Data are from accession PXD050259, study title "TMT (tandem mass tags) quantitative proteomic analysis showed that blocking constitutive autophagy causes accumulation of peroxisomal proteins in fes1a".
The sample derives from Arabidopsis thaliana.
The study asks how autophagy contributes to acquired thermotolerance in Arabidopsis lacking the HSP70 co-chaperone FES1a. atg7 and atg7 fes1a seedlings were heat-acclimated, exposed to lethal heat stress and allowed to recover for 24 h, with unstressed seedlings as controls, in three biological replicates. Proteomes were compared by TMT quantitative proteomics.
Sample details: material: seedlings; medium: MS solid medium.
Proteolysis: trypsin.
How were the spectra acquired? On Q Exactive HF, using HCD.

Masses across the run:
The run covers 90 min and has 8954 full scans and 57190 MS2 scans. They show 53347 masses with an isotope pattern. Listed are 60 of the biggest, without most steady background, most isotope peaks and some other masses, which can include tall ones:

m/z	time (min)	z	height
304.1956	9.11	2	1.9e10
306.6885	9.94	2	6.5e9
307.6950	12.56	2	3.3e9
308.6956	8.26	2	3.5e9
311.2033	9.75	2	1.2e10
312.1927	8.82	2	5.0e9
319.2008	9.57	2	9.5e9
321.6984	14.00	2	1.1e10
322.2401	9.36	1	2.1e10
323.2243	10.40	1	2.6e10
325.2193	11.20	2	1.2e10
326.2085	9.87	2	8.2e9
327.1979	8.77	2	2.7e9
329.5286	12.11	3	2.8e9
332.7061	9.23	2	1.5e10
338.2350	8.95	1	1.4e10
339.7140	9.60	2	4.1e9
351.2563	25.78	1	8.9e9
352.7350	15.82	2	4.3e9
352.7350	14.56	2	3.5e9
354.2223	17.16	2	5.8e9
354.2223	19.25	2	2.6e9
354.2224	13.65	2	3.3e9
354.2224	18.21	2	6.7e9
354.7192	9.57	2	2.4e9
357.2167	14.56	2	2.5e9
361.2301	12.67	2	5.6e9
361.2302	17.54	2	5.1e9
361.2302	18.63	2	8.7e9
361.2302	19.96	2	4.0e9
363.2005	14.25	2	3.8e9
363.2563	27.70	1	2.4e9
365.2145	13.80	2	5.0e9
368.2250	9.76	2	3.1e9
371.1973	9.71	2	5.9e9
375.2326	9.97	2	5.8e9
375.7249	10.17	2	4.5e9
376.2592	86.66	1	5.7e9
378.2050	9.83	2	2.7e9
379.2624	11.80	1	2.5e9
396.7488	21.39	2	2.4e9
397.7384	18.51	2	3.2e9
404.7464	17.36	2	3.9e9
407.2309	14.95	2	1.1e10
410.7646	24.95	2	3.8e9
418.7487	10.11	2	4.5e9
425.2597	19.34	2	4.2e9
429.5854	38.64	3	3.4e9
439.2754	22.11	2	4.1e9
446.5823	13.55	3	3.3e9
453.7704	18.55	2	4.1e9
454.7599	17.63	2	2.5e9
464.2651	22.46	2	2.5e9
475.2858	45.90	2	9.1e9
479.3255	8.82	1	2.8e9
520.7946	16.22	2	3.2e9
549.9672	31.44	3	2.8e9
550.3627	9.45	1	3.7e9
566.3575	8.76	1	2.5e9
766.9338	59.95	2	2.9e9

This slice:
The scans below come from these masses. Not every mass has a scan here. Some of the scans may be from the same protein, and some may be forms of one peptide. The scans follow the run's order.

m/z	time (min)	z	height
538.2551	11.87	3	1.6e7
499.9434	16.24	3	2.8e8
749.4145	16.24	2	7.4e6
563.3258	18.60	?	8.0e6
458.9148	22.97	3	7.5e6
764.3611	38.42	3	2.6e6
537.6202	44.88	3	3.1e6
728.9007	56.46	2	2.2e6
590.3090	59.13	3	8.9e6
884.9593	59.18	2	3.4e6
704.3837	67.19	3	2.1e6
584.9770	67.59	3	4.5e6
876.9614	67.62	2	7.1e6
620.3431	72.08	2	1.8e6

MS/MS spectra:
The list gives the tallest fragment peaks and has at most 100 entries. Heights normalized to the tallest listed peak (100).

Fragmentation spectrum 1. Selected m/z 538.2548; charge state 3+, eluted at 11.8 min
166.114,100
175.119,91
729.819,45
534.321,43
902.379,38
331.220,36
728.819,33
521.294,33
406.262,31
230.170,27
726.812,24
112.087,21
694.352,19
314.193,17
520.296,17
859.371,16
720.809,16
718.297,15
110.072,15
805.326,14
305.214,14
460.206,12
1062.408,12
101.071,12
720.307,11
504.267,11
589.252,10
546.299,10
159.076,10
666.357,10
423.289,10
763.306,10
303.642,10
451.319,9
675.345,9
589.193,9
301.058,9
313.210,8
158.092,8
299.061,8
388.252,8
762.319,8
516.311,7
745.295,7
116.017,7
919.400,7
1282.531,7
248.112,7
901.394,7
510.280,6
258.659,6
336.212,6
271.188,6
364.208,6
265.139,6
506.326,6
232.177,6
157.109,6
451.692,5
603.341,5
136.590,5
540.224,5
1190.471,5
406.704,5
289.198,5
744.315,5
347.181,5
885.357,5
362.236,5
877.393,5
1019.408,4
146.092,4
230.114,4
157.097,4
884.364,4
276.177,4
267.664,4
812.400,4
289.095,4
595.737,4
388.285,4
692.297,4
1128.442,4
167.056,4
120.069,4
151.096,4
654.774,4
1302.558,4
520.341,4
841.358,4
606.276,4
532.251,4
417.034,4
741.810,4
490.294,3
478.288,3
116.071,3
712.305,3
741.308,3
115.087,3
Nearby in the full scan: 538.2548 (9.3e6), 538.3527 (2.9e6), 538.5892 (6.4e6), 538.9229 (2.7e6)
Peak assignments: [(175.119, "y1 +R"), (331.220, "y2 +R"), (166.114, "y2(2+)"), (606.276, "y4 +C[Carbamidomethyl]D"), (303.642, "y4(2+)"), (919.400, "y7 +PSE"), (460.206, "y7(2+)"), (540.224, "y8(2+) +C[Carbamidomethyl]"), (406.262, "b1 +[TMTpro]-T"), (534.321, "b2 +Q"), (694.352, "b3 +C[Carbamidomethyl]"), (1282.531, "b8"), (157.109, "y1-18"), (158.092, "y1-17"), (313.210, "y2-18"), (314.193, "y2-17"), (589.252, "y4-17"), (718.297, "y5-17"), (805.326, "y6-17"), (901.394, "y7-18"), (902.379, "y7-17"), (451.692, "y7-17(2+)"), (1062.408, "y8-17"), (1190.471, "y9-17"), (595.737, "y9-17(2+)"), (516.311, "b2-18"), (506.326, "a2"), (666.357, "a3"), (532.251, "parent-18(3+)"), (289.095, "internal QC[Carbamidomethyl]"), (589.193, "internal PSEC[Carbamidomethyl]D"), (745.295, "internal PSEC[Carbamidomethyl]DR"), (101.071, "Q immonium"), (112.087, "R-17 immonium"), (305.214, "whole tag")]
Top hit: [TMTpro]-TQC[Carbamidomethyl]PSEC[Carbamidomethyl]DRR
Reliability: 0.99
Lower-ranked matches: none
Protein: Gibberellin-regulated protein 4 (GASA4, P46690)

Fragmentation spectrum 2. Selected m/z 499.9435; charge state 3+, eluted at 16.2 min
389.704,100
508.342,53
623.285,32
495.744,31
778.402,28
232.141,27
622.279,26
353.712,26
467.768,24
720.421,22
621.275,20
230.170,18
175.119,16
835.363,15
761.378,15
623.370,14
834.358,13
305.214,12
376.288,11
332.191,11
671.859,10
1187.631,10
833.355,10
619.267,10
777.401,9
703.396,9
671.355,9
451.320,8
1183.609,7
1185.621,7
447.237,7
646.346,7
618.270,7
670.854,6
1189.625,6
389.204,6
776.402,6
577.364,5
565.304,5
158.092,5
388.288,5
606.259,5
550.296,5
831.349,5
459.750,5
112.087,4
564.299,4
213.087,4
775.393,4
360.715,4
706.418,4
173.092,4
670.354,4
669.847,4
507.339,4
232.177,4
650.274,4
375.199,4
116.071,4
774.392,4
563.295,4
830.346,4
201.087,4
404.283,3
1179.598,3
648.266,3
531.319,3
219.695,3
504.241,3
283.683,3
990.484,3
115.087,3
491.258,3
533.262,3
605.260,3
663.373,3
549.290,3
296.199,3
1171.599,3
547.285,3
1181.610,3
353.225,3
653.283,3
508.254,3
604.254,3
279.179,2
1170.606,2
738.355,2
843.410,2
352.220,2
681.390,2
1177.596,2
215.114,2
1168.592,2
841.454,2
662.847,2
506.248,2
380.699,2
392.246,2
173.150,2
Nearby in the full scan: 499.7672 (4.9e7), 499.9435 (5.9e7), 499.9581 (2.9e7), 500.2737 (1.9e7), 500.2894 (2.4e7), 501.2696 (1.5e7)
Peak assignments: [(451.320, "y1 +K[TMTpro]"), (508.342, "y2 +G"), (623.370, "y3 +N[Deamidated]"), (720.421, "y4 +P"), (360.715, "y4(2+)"), (392.246, "b1 +[TMTpro]-S"), (663.373, "b3 +RD"), (332.191, "b3(2+)"), (778.402, "b4 +D"), (389.704, "b4(2+)"), (990.484, "b6 +PN[Deamidated]"), (495.744, "b6(2+)"), (703.396, "y4-17"), (531.319, "b2-17"), (646.346, "b3-17"), (761.378, "b4-17"), (380.699, "b4-18(2+)"), (112.087, "R-17 immonium"), (305.214, "whole tag")]
Top hit: [TMTpro]-SRDDPN[Deamidated]GK[TMTpro]
Reliability: 0.99
Lower-ranked matches: none
Protein: GDSL esterase/lipase 22 (GLL22, Q1H583) (or a close relative)

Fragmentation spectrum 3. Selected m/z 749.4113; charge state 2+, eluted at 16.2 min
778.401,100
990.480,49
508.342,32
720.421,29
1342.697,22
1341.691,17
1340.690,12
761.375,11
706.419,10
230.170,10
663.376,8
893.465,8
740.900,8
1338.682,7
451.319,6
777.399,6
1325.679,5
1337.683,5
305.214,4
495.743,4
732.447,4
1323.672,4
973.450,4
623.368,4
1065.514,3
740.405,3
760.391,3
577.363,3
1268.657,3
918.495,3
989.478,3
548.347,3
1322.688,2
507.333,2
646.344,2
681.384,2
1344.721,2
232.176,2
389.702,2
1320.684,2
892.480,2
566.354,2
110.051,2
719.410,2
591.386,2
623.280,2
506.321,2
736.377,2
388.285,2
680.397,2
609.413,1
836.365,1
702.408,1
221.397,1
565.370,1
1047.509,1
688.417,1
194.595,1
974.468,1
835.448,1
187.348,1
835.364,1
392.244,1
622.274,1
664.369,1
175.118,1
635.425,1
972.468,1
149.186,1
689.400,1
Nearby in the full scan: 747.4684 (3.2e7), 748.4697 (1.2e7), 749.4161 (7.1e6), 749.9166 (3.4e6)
The same neutral mass as scan 2, in a different charge state and at about the same time. The peaks in common include scan 2's b4, b4(2+), b6, b6(2+), y1, y2, y3 and y4.
Peak assignments: [(451.319, "y1 +K[TMTpro]"), (508.342, "y2 +G"), (623.368, "y3 +N[Deamidated]"), (720.421, "y4 +P"), (835.448, "y5 +D"), (392.244, "b1 +[TMTpro]-S"), (548.347, "b2 +R"), (663.376, "b3 +D"), (778.401, "b4 +D"), (389.702, "b4(2+)"), (990.480, "b6 +PN[Deamidated]"), (495.743, "b6(2+)"), (1047.509, "b7 +G"), (702.408, "y4-18"), (646.344, "b3-17"), (760.391, "b4-18"), (761.375, "b4-17"), (972.468, "b6-18"), (973.450, "b6-17"), (740.405, "parent-18(2+)"), (740.900, "parent-17(2+)"), (305.214, "whole tag")]
Top hit: [TMTpro]-SRDDPN[Deamidated]GK[TMTpro]
Reliability: 0.99
Lower-ranked matches: none
Protein: GDSL esterase/lipase 22 (GLL22, Q1H583) (or a close relative)

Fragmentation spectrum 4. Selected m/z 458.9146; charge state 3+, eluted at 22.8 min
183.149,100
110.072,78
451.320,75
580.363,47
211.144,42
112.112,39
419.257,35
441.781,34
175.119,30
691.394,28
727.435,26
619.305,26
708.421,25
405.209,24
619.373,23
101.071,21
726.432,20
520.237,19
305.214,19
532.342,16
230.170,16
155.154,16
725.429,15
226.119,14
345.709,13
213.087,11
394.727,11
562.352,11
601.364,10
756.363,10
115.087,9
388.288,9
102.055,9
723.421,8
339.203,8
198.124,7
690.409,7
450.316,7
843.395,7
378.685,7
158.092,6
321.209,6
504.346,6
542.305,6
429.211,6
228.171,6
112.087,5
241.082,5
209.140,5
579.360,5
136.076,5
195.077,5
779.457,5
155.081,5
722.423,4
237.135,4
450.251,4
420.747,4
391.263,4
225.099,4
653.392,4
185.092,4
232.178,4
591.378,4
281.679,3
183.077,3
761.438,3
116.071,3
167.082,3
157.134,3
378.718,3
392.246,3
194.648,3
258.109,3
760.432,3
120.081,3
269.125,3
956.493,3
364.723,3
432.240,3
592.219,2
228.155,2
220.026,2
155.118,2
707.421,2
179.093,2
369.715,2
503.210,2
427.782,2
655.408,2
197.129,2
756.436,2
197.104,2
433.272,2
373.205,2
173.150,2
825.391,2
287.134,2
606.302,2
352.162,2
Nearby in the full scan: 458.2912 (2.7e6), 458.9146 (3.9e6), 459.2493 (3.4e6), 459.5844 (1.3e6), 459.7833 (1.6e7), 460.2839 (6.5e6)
Peak assignments: [(175.119, "y1 +R"), (405.209, "y3 +TE"), (520.237, "y4 +D"), (619.305, "y5 +V"), (756.363, "y6 +H"), (378.685, "y6(2+)"), (843.395, "y7 +S"), (419.257, "b1 +[TMTpro]-N"), (532.342, "b2 +L"), (619.373, "b3 +S"), (756.436, "b4 +H"), (378.718, "b4(2+)"), (158.092, "y1-17"), (287.134, "y2-17"), (503.210, "y4-17"), (825.391, "y7-18"), (601.364, "b3-18"), (369.715, "b4-18(2+)"), (391.263, "a1"), (504.346, "a2"), (591.378, "a3"), (352.162, "internal HVD"), (102.055, "E immonium"), (110.072, "H immonium"), (112.087, "R-17 immonium"), (305.214, "whole tag")]
Top hit: [TMTpro]-NLSHVDTER
Reliability: 0.99
Lower-ranked matches: none
Protein: Protein kinase domain-containing protein (At1g16270, A0A5S9UQU0)

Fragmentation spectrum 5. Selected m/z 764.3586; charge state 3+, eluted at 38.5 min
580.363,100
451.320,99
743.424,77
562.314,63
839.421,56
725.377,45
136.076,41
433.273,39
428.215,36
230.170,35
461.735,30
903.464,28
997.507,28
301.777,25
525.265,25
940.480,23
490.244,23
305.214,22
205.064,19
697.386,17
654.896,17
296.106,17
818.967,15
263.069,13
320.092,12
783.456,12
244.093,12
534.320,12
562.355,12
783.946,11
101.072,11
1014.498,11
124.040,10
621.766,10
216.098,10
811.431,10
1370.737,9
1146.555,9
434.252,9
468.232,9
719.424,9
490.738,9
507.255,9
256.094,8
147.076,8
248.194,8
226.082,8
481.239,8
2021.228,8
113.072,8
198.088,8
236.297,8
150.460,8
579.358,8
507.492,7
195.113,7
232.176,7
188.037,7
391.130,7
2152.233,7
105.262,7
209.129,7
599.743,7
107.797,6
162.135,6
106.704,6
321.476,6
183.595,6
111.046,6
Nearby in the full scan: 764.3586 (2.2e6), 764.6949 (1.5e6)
Peak assignments: [(451.320, "y1 +K[TMTpro]"), (580.363, "y2 +E"), (743.424, "y3 +Y"), (903.464, "y4 +C[Carbamidomethyl]"), (1146.555, "y6 +DQ"), (433.273, "b1 +[TMTpro]-Q"), (562.314, "b2 +E"), (725.377, "b3 +Y"), (839.421, "b4 +N"), (940.480, "b5 +T"), (997.507, "b6 +G"), (562.355, "y2-18"), (1014.498, "y5-17"), (507.255, "y5-18(2+)"), (534.320, "a2"), (697.386, "a3"), (811.431, "a4"), (198.088, "internal NT-18"), (205.064, "internal GM[Oxidation]"), (216.098, "internal NT"), (244.093, "internal DQ"), (263.069, "internal M[Oxidation]D"), (320.092, "internal GM[Oxidation]D"), (391.130, "internal M[Oxidation]DQ"), (101.072, "Q immonium"), (136.076, "Y immonium"), (305.214, "whole tag")]
Top hit: [TMTpro]-QEYNTGM[Oxidation]DQC[Carbamidomethyl]YEK[TMTpro] isolated at M+1
Reliability: 0.99
Lower-ranked matches: none
Protein: GDSL esterase/lipase 22 (GLL22, Q1H583)

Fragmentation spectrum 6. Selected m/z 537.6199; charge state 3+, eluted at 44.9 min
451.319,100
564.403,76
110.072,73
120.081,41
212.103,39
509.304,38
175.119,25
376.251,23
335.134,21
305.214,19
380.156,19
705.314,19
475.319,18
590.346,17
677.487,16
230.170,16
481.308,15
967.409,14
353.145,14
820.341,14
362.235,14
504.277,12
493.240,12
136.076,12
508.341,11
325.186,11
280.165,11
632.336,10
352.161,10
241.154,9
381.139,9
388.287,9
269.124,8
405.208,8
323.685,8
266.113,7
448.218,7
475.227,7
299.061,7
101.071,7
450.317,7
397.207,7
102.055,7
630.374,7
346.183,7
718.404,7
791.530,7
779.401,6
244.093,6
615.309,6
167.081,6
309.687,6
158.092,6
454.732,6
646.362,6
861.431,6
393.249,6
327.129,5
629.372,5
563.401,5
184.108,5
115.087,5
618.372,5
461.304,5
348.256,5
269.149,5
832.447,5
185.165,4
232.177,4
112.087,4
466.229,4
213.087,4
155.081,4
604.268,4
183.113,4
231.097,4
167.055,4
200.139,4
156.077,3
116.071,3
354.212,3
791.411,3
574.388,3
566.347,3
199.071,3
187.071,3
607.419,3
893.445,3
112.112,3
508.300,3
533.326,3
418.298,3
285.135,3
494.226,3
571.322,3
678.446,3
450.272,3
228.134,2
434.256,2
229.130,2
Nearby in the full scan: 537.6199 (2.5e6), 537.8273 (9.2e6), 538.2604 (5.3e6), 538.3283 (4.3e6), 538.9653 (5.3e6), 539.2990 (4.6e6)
Peak assignments: [(175.119, "y1 +R"), (405.208, "y3 +TE"), (504.277, "y4 +V"), (632.336, "y5 +Q"), (779.401, "y6 +F"), (893.445, "y7 +N"), (376.251, "b1 +[TMTpro]-A"), (475.319, "b2 +V"), (590.346, "b3 +D"), (718.404, "b4 +Q"), (832.447, "b5 +N"), (158.092, "y1-17"), (615.309, "y5-17"), (348.256, "a1"), (101.071, "Q immonium"), (102.055, "E immonium"), (112.087, "R-17 immonium"), (120.081, "F immonium"), (305.214, "whole tag")]
Top hit: [TMTpro]-AVDQNFQVTER
Reliability: 0.99
Lower-ranked matches: none
Protein: Binding partner of ACD11 1 (BPA1, Q9LFD5)
Likely interfering peptide: [TMTpro]-GFHFDTEEGNR (3+, m/z 538.26): y3 346.183, y4 475.227, b2 509.304, y5 604.268, b3 646.362, y6 705.314, y7 820.341, y8 967.409

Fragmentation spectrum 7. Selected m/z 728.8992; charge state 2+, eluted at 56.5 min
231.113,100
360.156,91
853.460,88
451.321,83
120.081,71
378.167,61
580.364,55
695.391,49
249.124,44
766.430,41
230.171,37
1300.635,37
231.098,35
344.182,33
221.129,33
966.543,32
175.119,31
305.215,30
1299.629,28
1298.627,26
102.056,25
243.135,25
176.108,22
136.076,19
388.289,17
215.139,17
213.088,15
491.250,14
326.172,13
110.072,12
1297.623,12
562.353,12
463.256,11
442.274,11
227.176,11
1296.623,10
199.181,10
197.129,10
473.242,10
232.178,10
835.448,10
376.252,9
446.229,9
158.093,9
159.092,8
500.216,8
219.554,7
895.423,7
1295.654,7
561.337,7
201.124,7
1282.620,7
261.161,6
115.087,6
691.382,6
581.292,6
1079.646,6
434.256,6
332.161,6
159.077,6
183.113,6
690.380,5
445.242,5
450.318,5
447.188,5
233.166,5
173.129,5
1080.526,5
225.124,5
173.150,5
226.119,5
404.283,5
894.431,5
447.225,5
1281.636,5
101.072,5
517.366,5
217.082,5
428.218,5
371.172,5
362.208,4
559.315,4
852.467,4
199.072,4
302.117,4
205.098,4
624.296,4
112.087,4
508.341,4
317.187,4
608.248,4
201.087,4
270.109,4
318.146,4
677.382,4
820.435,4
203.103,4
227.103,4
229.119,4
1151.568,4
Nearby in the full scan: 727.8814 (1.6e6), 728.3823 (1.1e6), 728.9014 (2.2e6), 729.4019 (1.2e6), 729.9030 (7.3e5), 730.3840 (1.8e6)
Peak assignments: [(451.321, "y1 +K[TMTpro]"), (580.364, "y2 +E"), (695.391, "y3 +D"), (766.430, "y4 +A"), (853.460, "y5 +S"), (966.543, "y6 +L"), (249.124, "b2 +FT"), (378.167, "b3 +E"), (491.250, "b4 +L"), (562.353, "y2-18"), (677.382, "y3-18"), (835.448, "y5-18"), (231.113, "b2-18"), (360.156, "b3-18"), (473.242, "b4-18"), (221.129, "a2"), (463.256, "a4"), (159.077, "internal SA"), (173.129, "internal LS-28"), (183.113, "internal LS-18"), (199.181, "internal LL-28"), (201.124, "internal LS"), (203.103, "internal TE-28"), (213.088, "internal TE-18"), (215.139, "internal EL-28"), (225.124, "internal EL-18"), (227.176, "internal LL"), (231.098, "internal TE"), (243.135, "internal EL"), (326.172, "internal TEL-18"), (344.182, "internal TEL"), (102.056, "E immonium"), (120.081, "F immonium"), (305.215, "whole tag")]
Top hit: FTELLSADEK[TMTpro]
Reliability: 0.99
Lower-ranked matches: none
Protein: DJ-1 protein homolog E (DJ1E, Q9ZV19) (or a close relative)

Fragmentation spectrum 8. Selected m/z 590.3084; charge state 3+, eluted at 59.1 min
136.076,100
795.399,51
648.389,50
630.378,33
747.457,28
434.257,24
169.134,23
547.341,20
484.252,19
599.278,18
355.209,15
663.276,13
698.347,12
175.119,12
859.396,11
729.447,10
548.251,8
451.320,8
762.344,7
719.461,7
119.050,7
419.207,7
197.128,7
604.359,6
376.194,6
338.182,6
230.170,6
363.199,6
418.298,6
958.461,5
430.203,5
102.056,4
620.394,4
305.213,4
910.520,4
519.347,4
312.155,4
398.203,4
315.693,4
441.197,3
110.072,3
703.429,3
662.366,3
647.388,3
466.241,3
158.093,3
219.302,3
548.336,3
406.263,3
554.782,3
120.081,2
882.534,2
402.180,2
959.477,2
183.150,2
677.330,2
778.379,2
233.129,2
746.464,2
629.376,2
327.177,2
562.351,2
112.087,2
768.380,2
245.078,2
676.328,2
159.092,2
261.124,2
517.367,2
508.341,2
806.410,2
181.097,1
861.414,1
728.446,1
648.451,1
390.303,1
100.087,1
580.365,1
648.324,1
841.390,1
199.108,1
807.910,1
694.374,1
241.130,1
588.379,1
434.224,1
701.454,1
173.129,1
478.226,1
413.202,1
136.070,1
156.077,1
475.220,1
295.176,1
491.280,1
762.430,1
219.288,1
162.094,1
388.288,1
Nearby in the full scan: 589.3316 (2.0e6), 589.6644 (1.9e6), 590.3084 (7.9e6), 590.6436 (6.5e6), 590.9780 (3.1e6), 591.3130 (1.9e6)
Peak assignments: [(175.119, "y1 +R"), (419.207, "y3 +PM[Oxidation]"), (548.251, "y4 +E"), (663.276, "y5 +D"), (762.344, "y6 +V"), (859.396, "y7 +P"), (430.203, "y7(2+)"), (434.257, "b1 +[TMTpro]-E"), (547.341, "b2 +L"), (648.389, "b3 +T"), (747.457, "b4 +V"), (910.520, "b5 +Y"), (158.093, "y1-17"), (355.209, "y3-64"), (402.180, "y3-17"), (484.252, "y4-64"), (599.278, "y5-64"), (698.347, "y6-64"), (795.399, "y7-64"), (841.390, "y7-18"), (398.203, "y7-64(2+)"), (958.461, "y8-64"), (630.378, "b3-18"), (729.447, "b4-18"), (406.263, "a1"), (519.347, "a2"), (620.394, "a3"), (719.461, "a4"), (169.134, "internal PV-28"), (197.128, "internal PV"), (233.129, "internal YP-28"), (245.078, "internal DE"), (261.124, "internal YP"), (312.155, "internal PVD"), (441.197, "internal PVDE"), (475.220, "internal YPVD"), (102.056, "E immonium"), (112.087, "R-17 immonium"), (136.076, "Y immonium"), (305.213, "whole tag")]
Top hit: [TMTpro]-ELTVYPVDEPM[Oxidation]R
Reliability: 0.99
Lower-ranked matches: none
Protein: GDSL esterase/lipase 22 (GLL22, Q1H583)

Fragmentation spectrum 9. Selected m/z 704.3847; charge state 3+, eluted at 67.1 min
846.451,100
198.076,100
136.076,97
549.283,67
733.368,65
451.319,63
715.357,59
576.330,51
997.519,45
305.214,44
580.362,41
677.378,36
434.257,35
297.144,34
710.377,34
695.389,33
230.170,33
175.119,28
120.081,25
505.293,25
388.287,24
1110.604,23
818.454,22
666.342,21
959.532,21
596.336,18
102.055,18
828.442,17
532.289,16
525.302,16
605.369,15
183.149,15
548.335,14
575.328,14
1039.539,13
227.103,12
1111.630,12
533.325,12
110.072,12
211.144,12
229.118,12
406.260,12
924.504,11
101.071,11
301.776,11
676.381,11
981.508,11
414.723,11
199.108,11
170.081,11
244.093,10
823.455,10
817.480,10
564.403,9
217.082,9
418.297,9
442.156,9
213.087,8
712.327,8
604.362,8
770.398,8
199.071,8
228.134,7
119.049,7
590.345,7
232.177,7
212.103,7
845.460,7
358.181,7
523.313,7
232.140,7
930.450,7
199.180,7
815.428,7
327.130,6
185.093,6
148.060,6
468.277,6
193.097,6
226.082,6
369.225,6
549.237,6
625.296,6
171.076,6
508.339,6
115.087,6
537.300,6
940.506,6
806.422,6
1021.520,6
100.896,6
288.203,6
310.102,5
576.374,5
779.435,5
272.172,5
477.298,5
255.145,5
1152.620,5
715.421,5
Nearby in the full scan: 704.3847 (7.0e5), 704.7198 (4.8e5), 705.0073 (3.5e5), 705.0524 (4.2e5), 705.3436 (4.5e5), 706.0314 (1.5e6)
Peak assignments: [(148.060, "y1 +E"), (580.362, "y2 +K[TMTpro]"), (695.389, "y3 +D"), (823.455, "y4 +Q"), (924.504, "y5 +T"), (434.257, "b1 +[TMTpro]-E"), (549.283, "b2 +D"), (733.368, "b4 +PS"), (846.451, "b5 +L"), (959.532, "b6 +I"), (677.378, "y3-18"), (806.422, "y4-17"), (1021.520, "y6-18"), (715.357, "b4-18"), (828.442, "b5-18"), (406.260, "a1"), (818.454, "a5"), (101.071, "Q immonium"), (102.055, "E immonium"), (305.214, "whole tag")]
Top hit: [TMTpro]-EDPSLILDTQDK[TMTpro]E
Reliability: 0.99
Lower-ranked matches: none
Protein: Octanoyltransferase LIP2, mitochondrial (LIP2, Q9SXP7)

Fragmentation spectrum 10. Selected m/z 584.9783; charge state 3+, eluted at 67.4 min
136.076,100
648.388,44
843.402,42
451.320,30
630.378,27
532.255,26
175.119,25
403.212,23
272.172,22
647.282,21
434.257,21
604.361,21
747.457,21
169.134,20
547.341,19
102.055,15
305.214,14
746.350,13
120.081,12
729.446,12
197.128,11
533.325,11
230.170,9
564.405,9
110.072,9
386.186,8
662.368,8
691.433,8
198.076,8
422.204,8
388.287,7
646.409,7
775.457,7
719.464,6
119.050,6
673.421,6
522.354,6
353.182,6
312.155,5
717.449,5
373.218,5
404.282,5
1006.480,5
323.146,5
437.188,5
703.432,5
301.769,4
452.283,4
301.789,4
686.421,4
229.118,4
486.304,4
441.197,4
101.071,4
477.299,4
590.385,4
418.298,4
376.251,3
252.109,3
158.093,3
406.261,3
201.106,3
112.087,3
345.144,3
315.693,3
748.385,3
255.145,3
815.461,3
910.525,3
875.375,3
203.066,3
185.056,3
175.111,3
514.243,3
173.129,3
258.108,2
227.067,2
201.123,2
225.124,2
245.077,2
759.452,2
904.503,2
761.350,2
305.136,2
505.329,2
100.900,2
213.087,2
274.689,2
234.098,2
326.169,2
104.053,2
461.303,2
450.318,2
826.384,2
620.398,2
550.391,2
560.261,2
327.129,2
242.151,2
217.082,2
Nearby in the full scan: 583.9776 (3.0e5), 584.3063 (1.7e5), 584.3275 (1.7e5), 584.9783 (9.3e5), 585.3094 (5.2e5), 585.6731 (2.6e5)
Against scan 8, the neutral mass is about 15.99 Da lighter. Shared peaks include that scan's b1, b2, b3, b4, b5 and y1. Moved by the same mass: that scan's y3 to 403.212, y4 to 532.255, y5 to 647.282, y6 to 746.350, y7 to 843.402.
Peak assignments: [(175.119, "y1 +R"), (403.212, "y3 +PM"), (532.255, "y4 +E"), (647.282, "y5 +D"), (746.350, "y6 +V"), (843.402, "y7 +P"), (422.204, "y7(2+)"), (434.257, "b1 +[TMTpro]-E"), (547.341, "b2 +L"), (648.388, "b3 +T"), (747.457, "b4 +V"), (910.525, "b5 +Y"), (158.093, "y1-17"), (386.186, "y3-17"), (514.243, "y4-18"), (826.384, "y7-17"), (630.378, "b3-18"), (729.446, "b4-18"), (406.261, "a1"), (620.398, "a3"), (719.464, "a4"), (169.134, "internal PV-28"), (173.129, "internal TV-28"), (197.128, "internal PV"), (201.123, "internal TV"), (217.082, "internal DE-28"), (227.067, "internal DE-18"), (245.077, "internal DE"), (312.155, "internal PVD"), (441.197, "internal PVDE"), (102.055, "E immonium"), (104.053, "M immonium"), (112.087, "R-17 immonium"), (136.076, "Y immonium"), (305.214, "whole tag")]
Top hit: [TMTpro]-ELTVYPVDEPMR
Reliability: 0.95
Lower-ranked matches: none
Protein: GDSL esterase/lipase 22 (GLL22, Q1H583)

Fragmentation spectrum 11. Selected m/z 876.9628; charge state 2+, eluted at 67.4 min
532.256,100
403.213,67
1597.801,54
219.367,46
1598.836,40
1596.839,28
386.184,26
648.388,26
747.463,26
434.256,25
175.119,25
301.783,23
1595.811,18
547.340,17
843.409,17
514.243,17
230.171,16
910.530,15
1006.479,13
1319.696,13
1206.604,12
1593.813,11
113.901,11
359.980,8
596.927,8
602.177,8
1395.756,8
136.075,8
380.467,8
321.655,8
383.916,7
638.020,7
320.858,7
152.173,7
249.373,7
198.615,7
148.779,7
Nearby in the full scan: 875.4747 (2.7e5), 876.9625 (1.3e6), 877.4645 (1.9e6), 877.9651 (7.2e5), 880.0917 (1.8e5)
The same neutral mass as scan 10, at another charge and at about the same time. Shared peaks include that scan's b2, b3, b4, b5, y1, y3, y4 and y7.
Peak assignments: [(175.119, "y1 +R"), (403.213, "y3 +PM"), (532.256, "y4 +E"), (843.409, "y7 +PVD"), (1006.479, "y8 +Y"), (1206.604, "y10 +TV"), (434.256, "b1 +[TMTpro]-E"), (547.340, "b2 +L"), (648.388, "b3 +T"), (747.463, "b4 +V"), (910.530, "b5 +Y"), (386.184, "y3-17"), (514.243, "y4-18"), (136.075, "Y immonium")]
Top hit: [TMTpro]-ELTVYPVDEPMR
Reliability: 0.99
Lower-ranked matches: none
Protein: GDSL esterase/lipase 22 (GLL22, Q1H583)

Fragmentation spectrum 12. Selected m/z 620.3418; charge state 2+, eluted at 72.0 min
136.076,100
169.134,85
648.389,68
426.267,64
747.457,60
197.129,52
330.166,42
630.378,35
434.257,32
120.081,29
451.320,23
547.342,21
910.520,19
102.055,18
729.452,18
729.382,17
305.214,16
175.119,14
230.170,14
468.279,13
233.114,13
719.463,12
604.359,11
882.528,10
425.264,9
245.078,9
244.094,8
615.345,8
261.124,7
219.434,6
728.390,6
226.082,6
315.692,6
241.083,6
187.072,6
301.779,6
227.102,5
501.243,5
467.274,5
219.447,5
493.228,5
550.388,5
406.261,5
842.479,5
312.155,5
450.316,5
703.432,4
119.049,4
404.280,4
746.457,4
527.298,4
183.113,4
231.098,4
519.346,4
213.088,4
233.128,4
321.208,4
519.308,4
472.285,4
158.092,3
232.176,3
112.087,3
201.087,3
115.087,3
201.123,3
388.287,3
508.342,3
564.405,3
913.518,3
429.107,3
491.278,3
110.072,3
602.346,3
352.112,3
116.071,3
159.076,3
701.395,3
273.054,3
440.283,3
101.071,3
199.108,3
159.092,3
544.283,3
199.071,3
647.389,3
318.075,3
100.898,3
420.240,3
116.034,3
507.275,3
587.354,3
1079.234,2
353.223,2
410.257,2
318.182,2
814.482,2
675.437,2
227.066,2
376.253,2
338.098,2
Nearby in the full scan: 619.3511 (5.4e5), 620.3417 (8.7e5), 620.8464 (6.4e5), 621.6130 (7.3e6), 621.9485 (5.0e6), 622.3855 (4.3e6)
Compared with scan 11, the neutral mass is about 513.24 Da lighter. Shared peaks include that scan's b1, b2, b3, b4 and b5. Shifted by that mass: that scan's y7 to 330.166 (y3 here), y8 to 493.228 (y4 here).
Peak assignments: [(233.114, "y2 +VD"), (330.166, "y3 +P"), (493.228, "y4 +Y"), (434.257, "b1 +[TMTpro]-E"), (547.342, "b2 +L"), (648.389, "b3 +T"), (747.457, "b4 +V"), (910.520, "b5 +Y"), (116.034, "y1-18"), (312.155, "y3-18"), (630.378, "b3-18"), (729.452, "b4-18"), (406.261, "a1"), (519.346, "a2"), (719.463, "a4"), (882.528, "a5"), (102.055, "E immonium"), (136.076, "Y immonium"), (305.214, "whole tag")]
Top hit: [TMTpro]-ELTVYPVD
Reliability: 0.99
Lower-ranked matches: none
Protein: GDSL esterase/lipase 22 (GLL22, Q1H583)

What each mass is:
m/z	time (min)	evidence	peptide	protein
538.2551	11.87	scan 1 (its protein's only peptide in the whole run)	[TMTpro]-TQC[Carbamidomethyl]PSEC[Carbamidomethyl]DRR	GASA4 (rests on one peptide)
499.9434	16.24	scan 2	[TMTpro]-SRDDPN[Deamidated]GK[TMTpro]	GLL22 (or a close relative)
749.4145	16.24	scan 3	[TMTpro]-SRDDPN[Deamidated]GK[TMTpro]	GLL22 (or a close relative)
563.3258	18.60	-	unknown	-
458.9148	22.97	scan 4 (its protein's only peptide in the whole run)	[TMTpro]-NLSHVDTER	Protein kinase domain-containing protein (A0A5S9UQU0) (rests on one peptide)
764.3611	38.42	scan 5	[TMTpro]-QEYNTGM[Oxidation]DQC[Carbamidomethyl]YEK[TMTpro] isolated at M+1	GLL22
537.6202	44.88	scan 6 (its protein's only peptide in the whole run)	[TMTpro]-AVDQNFQVTER	BPA1 (rests on one peptide)
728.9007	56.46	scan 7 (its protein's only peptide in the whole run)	FTELLSADEK[TMTpro]	DJ1E (or a close relative) (rests on one peptide)
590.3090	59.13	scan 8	[TMTpro]-ELTVYPVDEPM[Oxidation]R	GLL22
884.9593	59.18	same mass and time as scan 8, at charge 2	[TMTpro]-ELTVYPVDEPM[Oxidation]R	GLL22
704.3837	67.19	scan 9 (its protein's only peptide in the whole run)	[TMTpro]-EDPSLILDTQDK[TMTpro]E	LIP2 (rests on one peptide)
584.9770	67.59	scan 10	[TMTpro]-ELTVYPVDEPMR	GLL22
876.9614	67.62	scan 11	[TMTpro]-ELTVYPVDEPMR	GLL22
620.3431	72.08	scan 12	[TMTpro]-ELTVYPVD	GLL22

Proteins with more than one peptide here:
- Scans 2, 3, 5, 8, 10, 11 and 12: 4 peptides of GDSL esterase/lipase 22 (GLL22, Q1H583). These scans cover residues 68-75, 220-232 and 353-364 of its 391 residues. 1 of the peptides could also come from a close relative.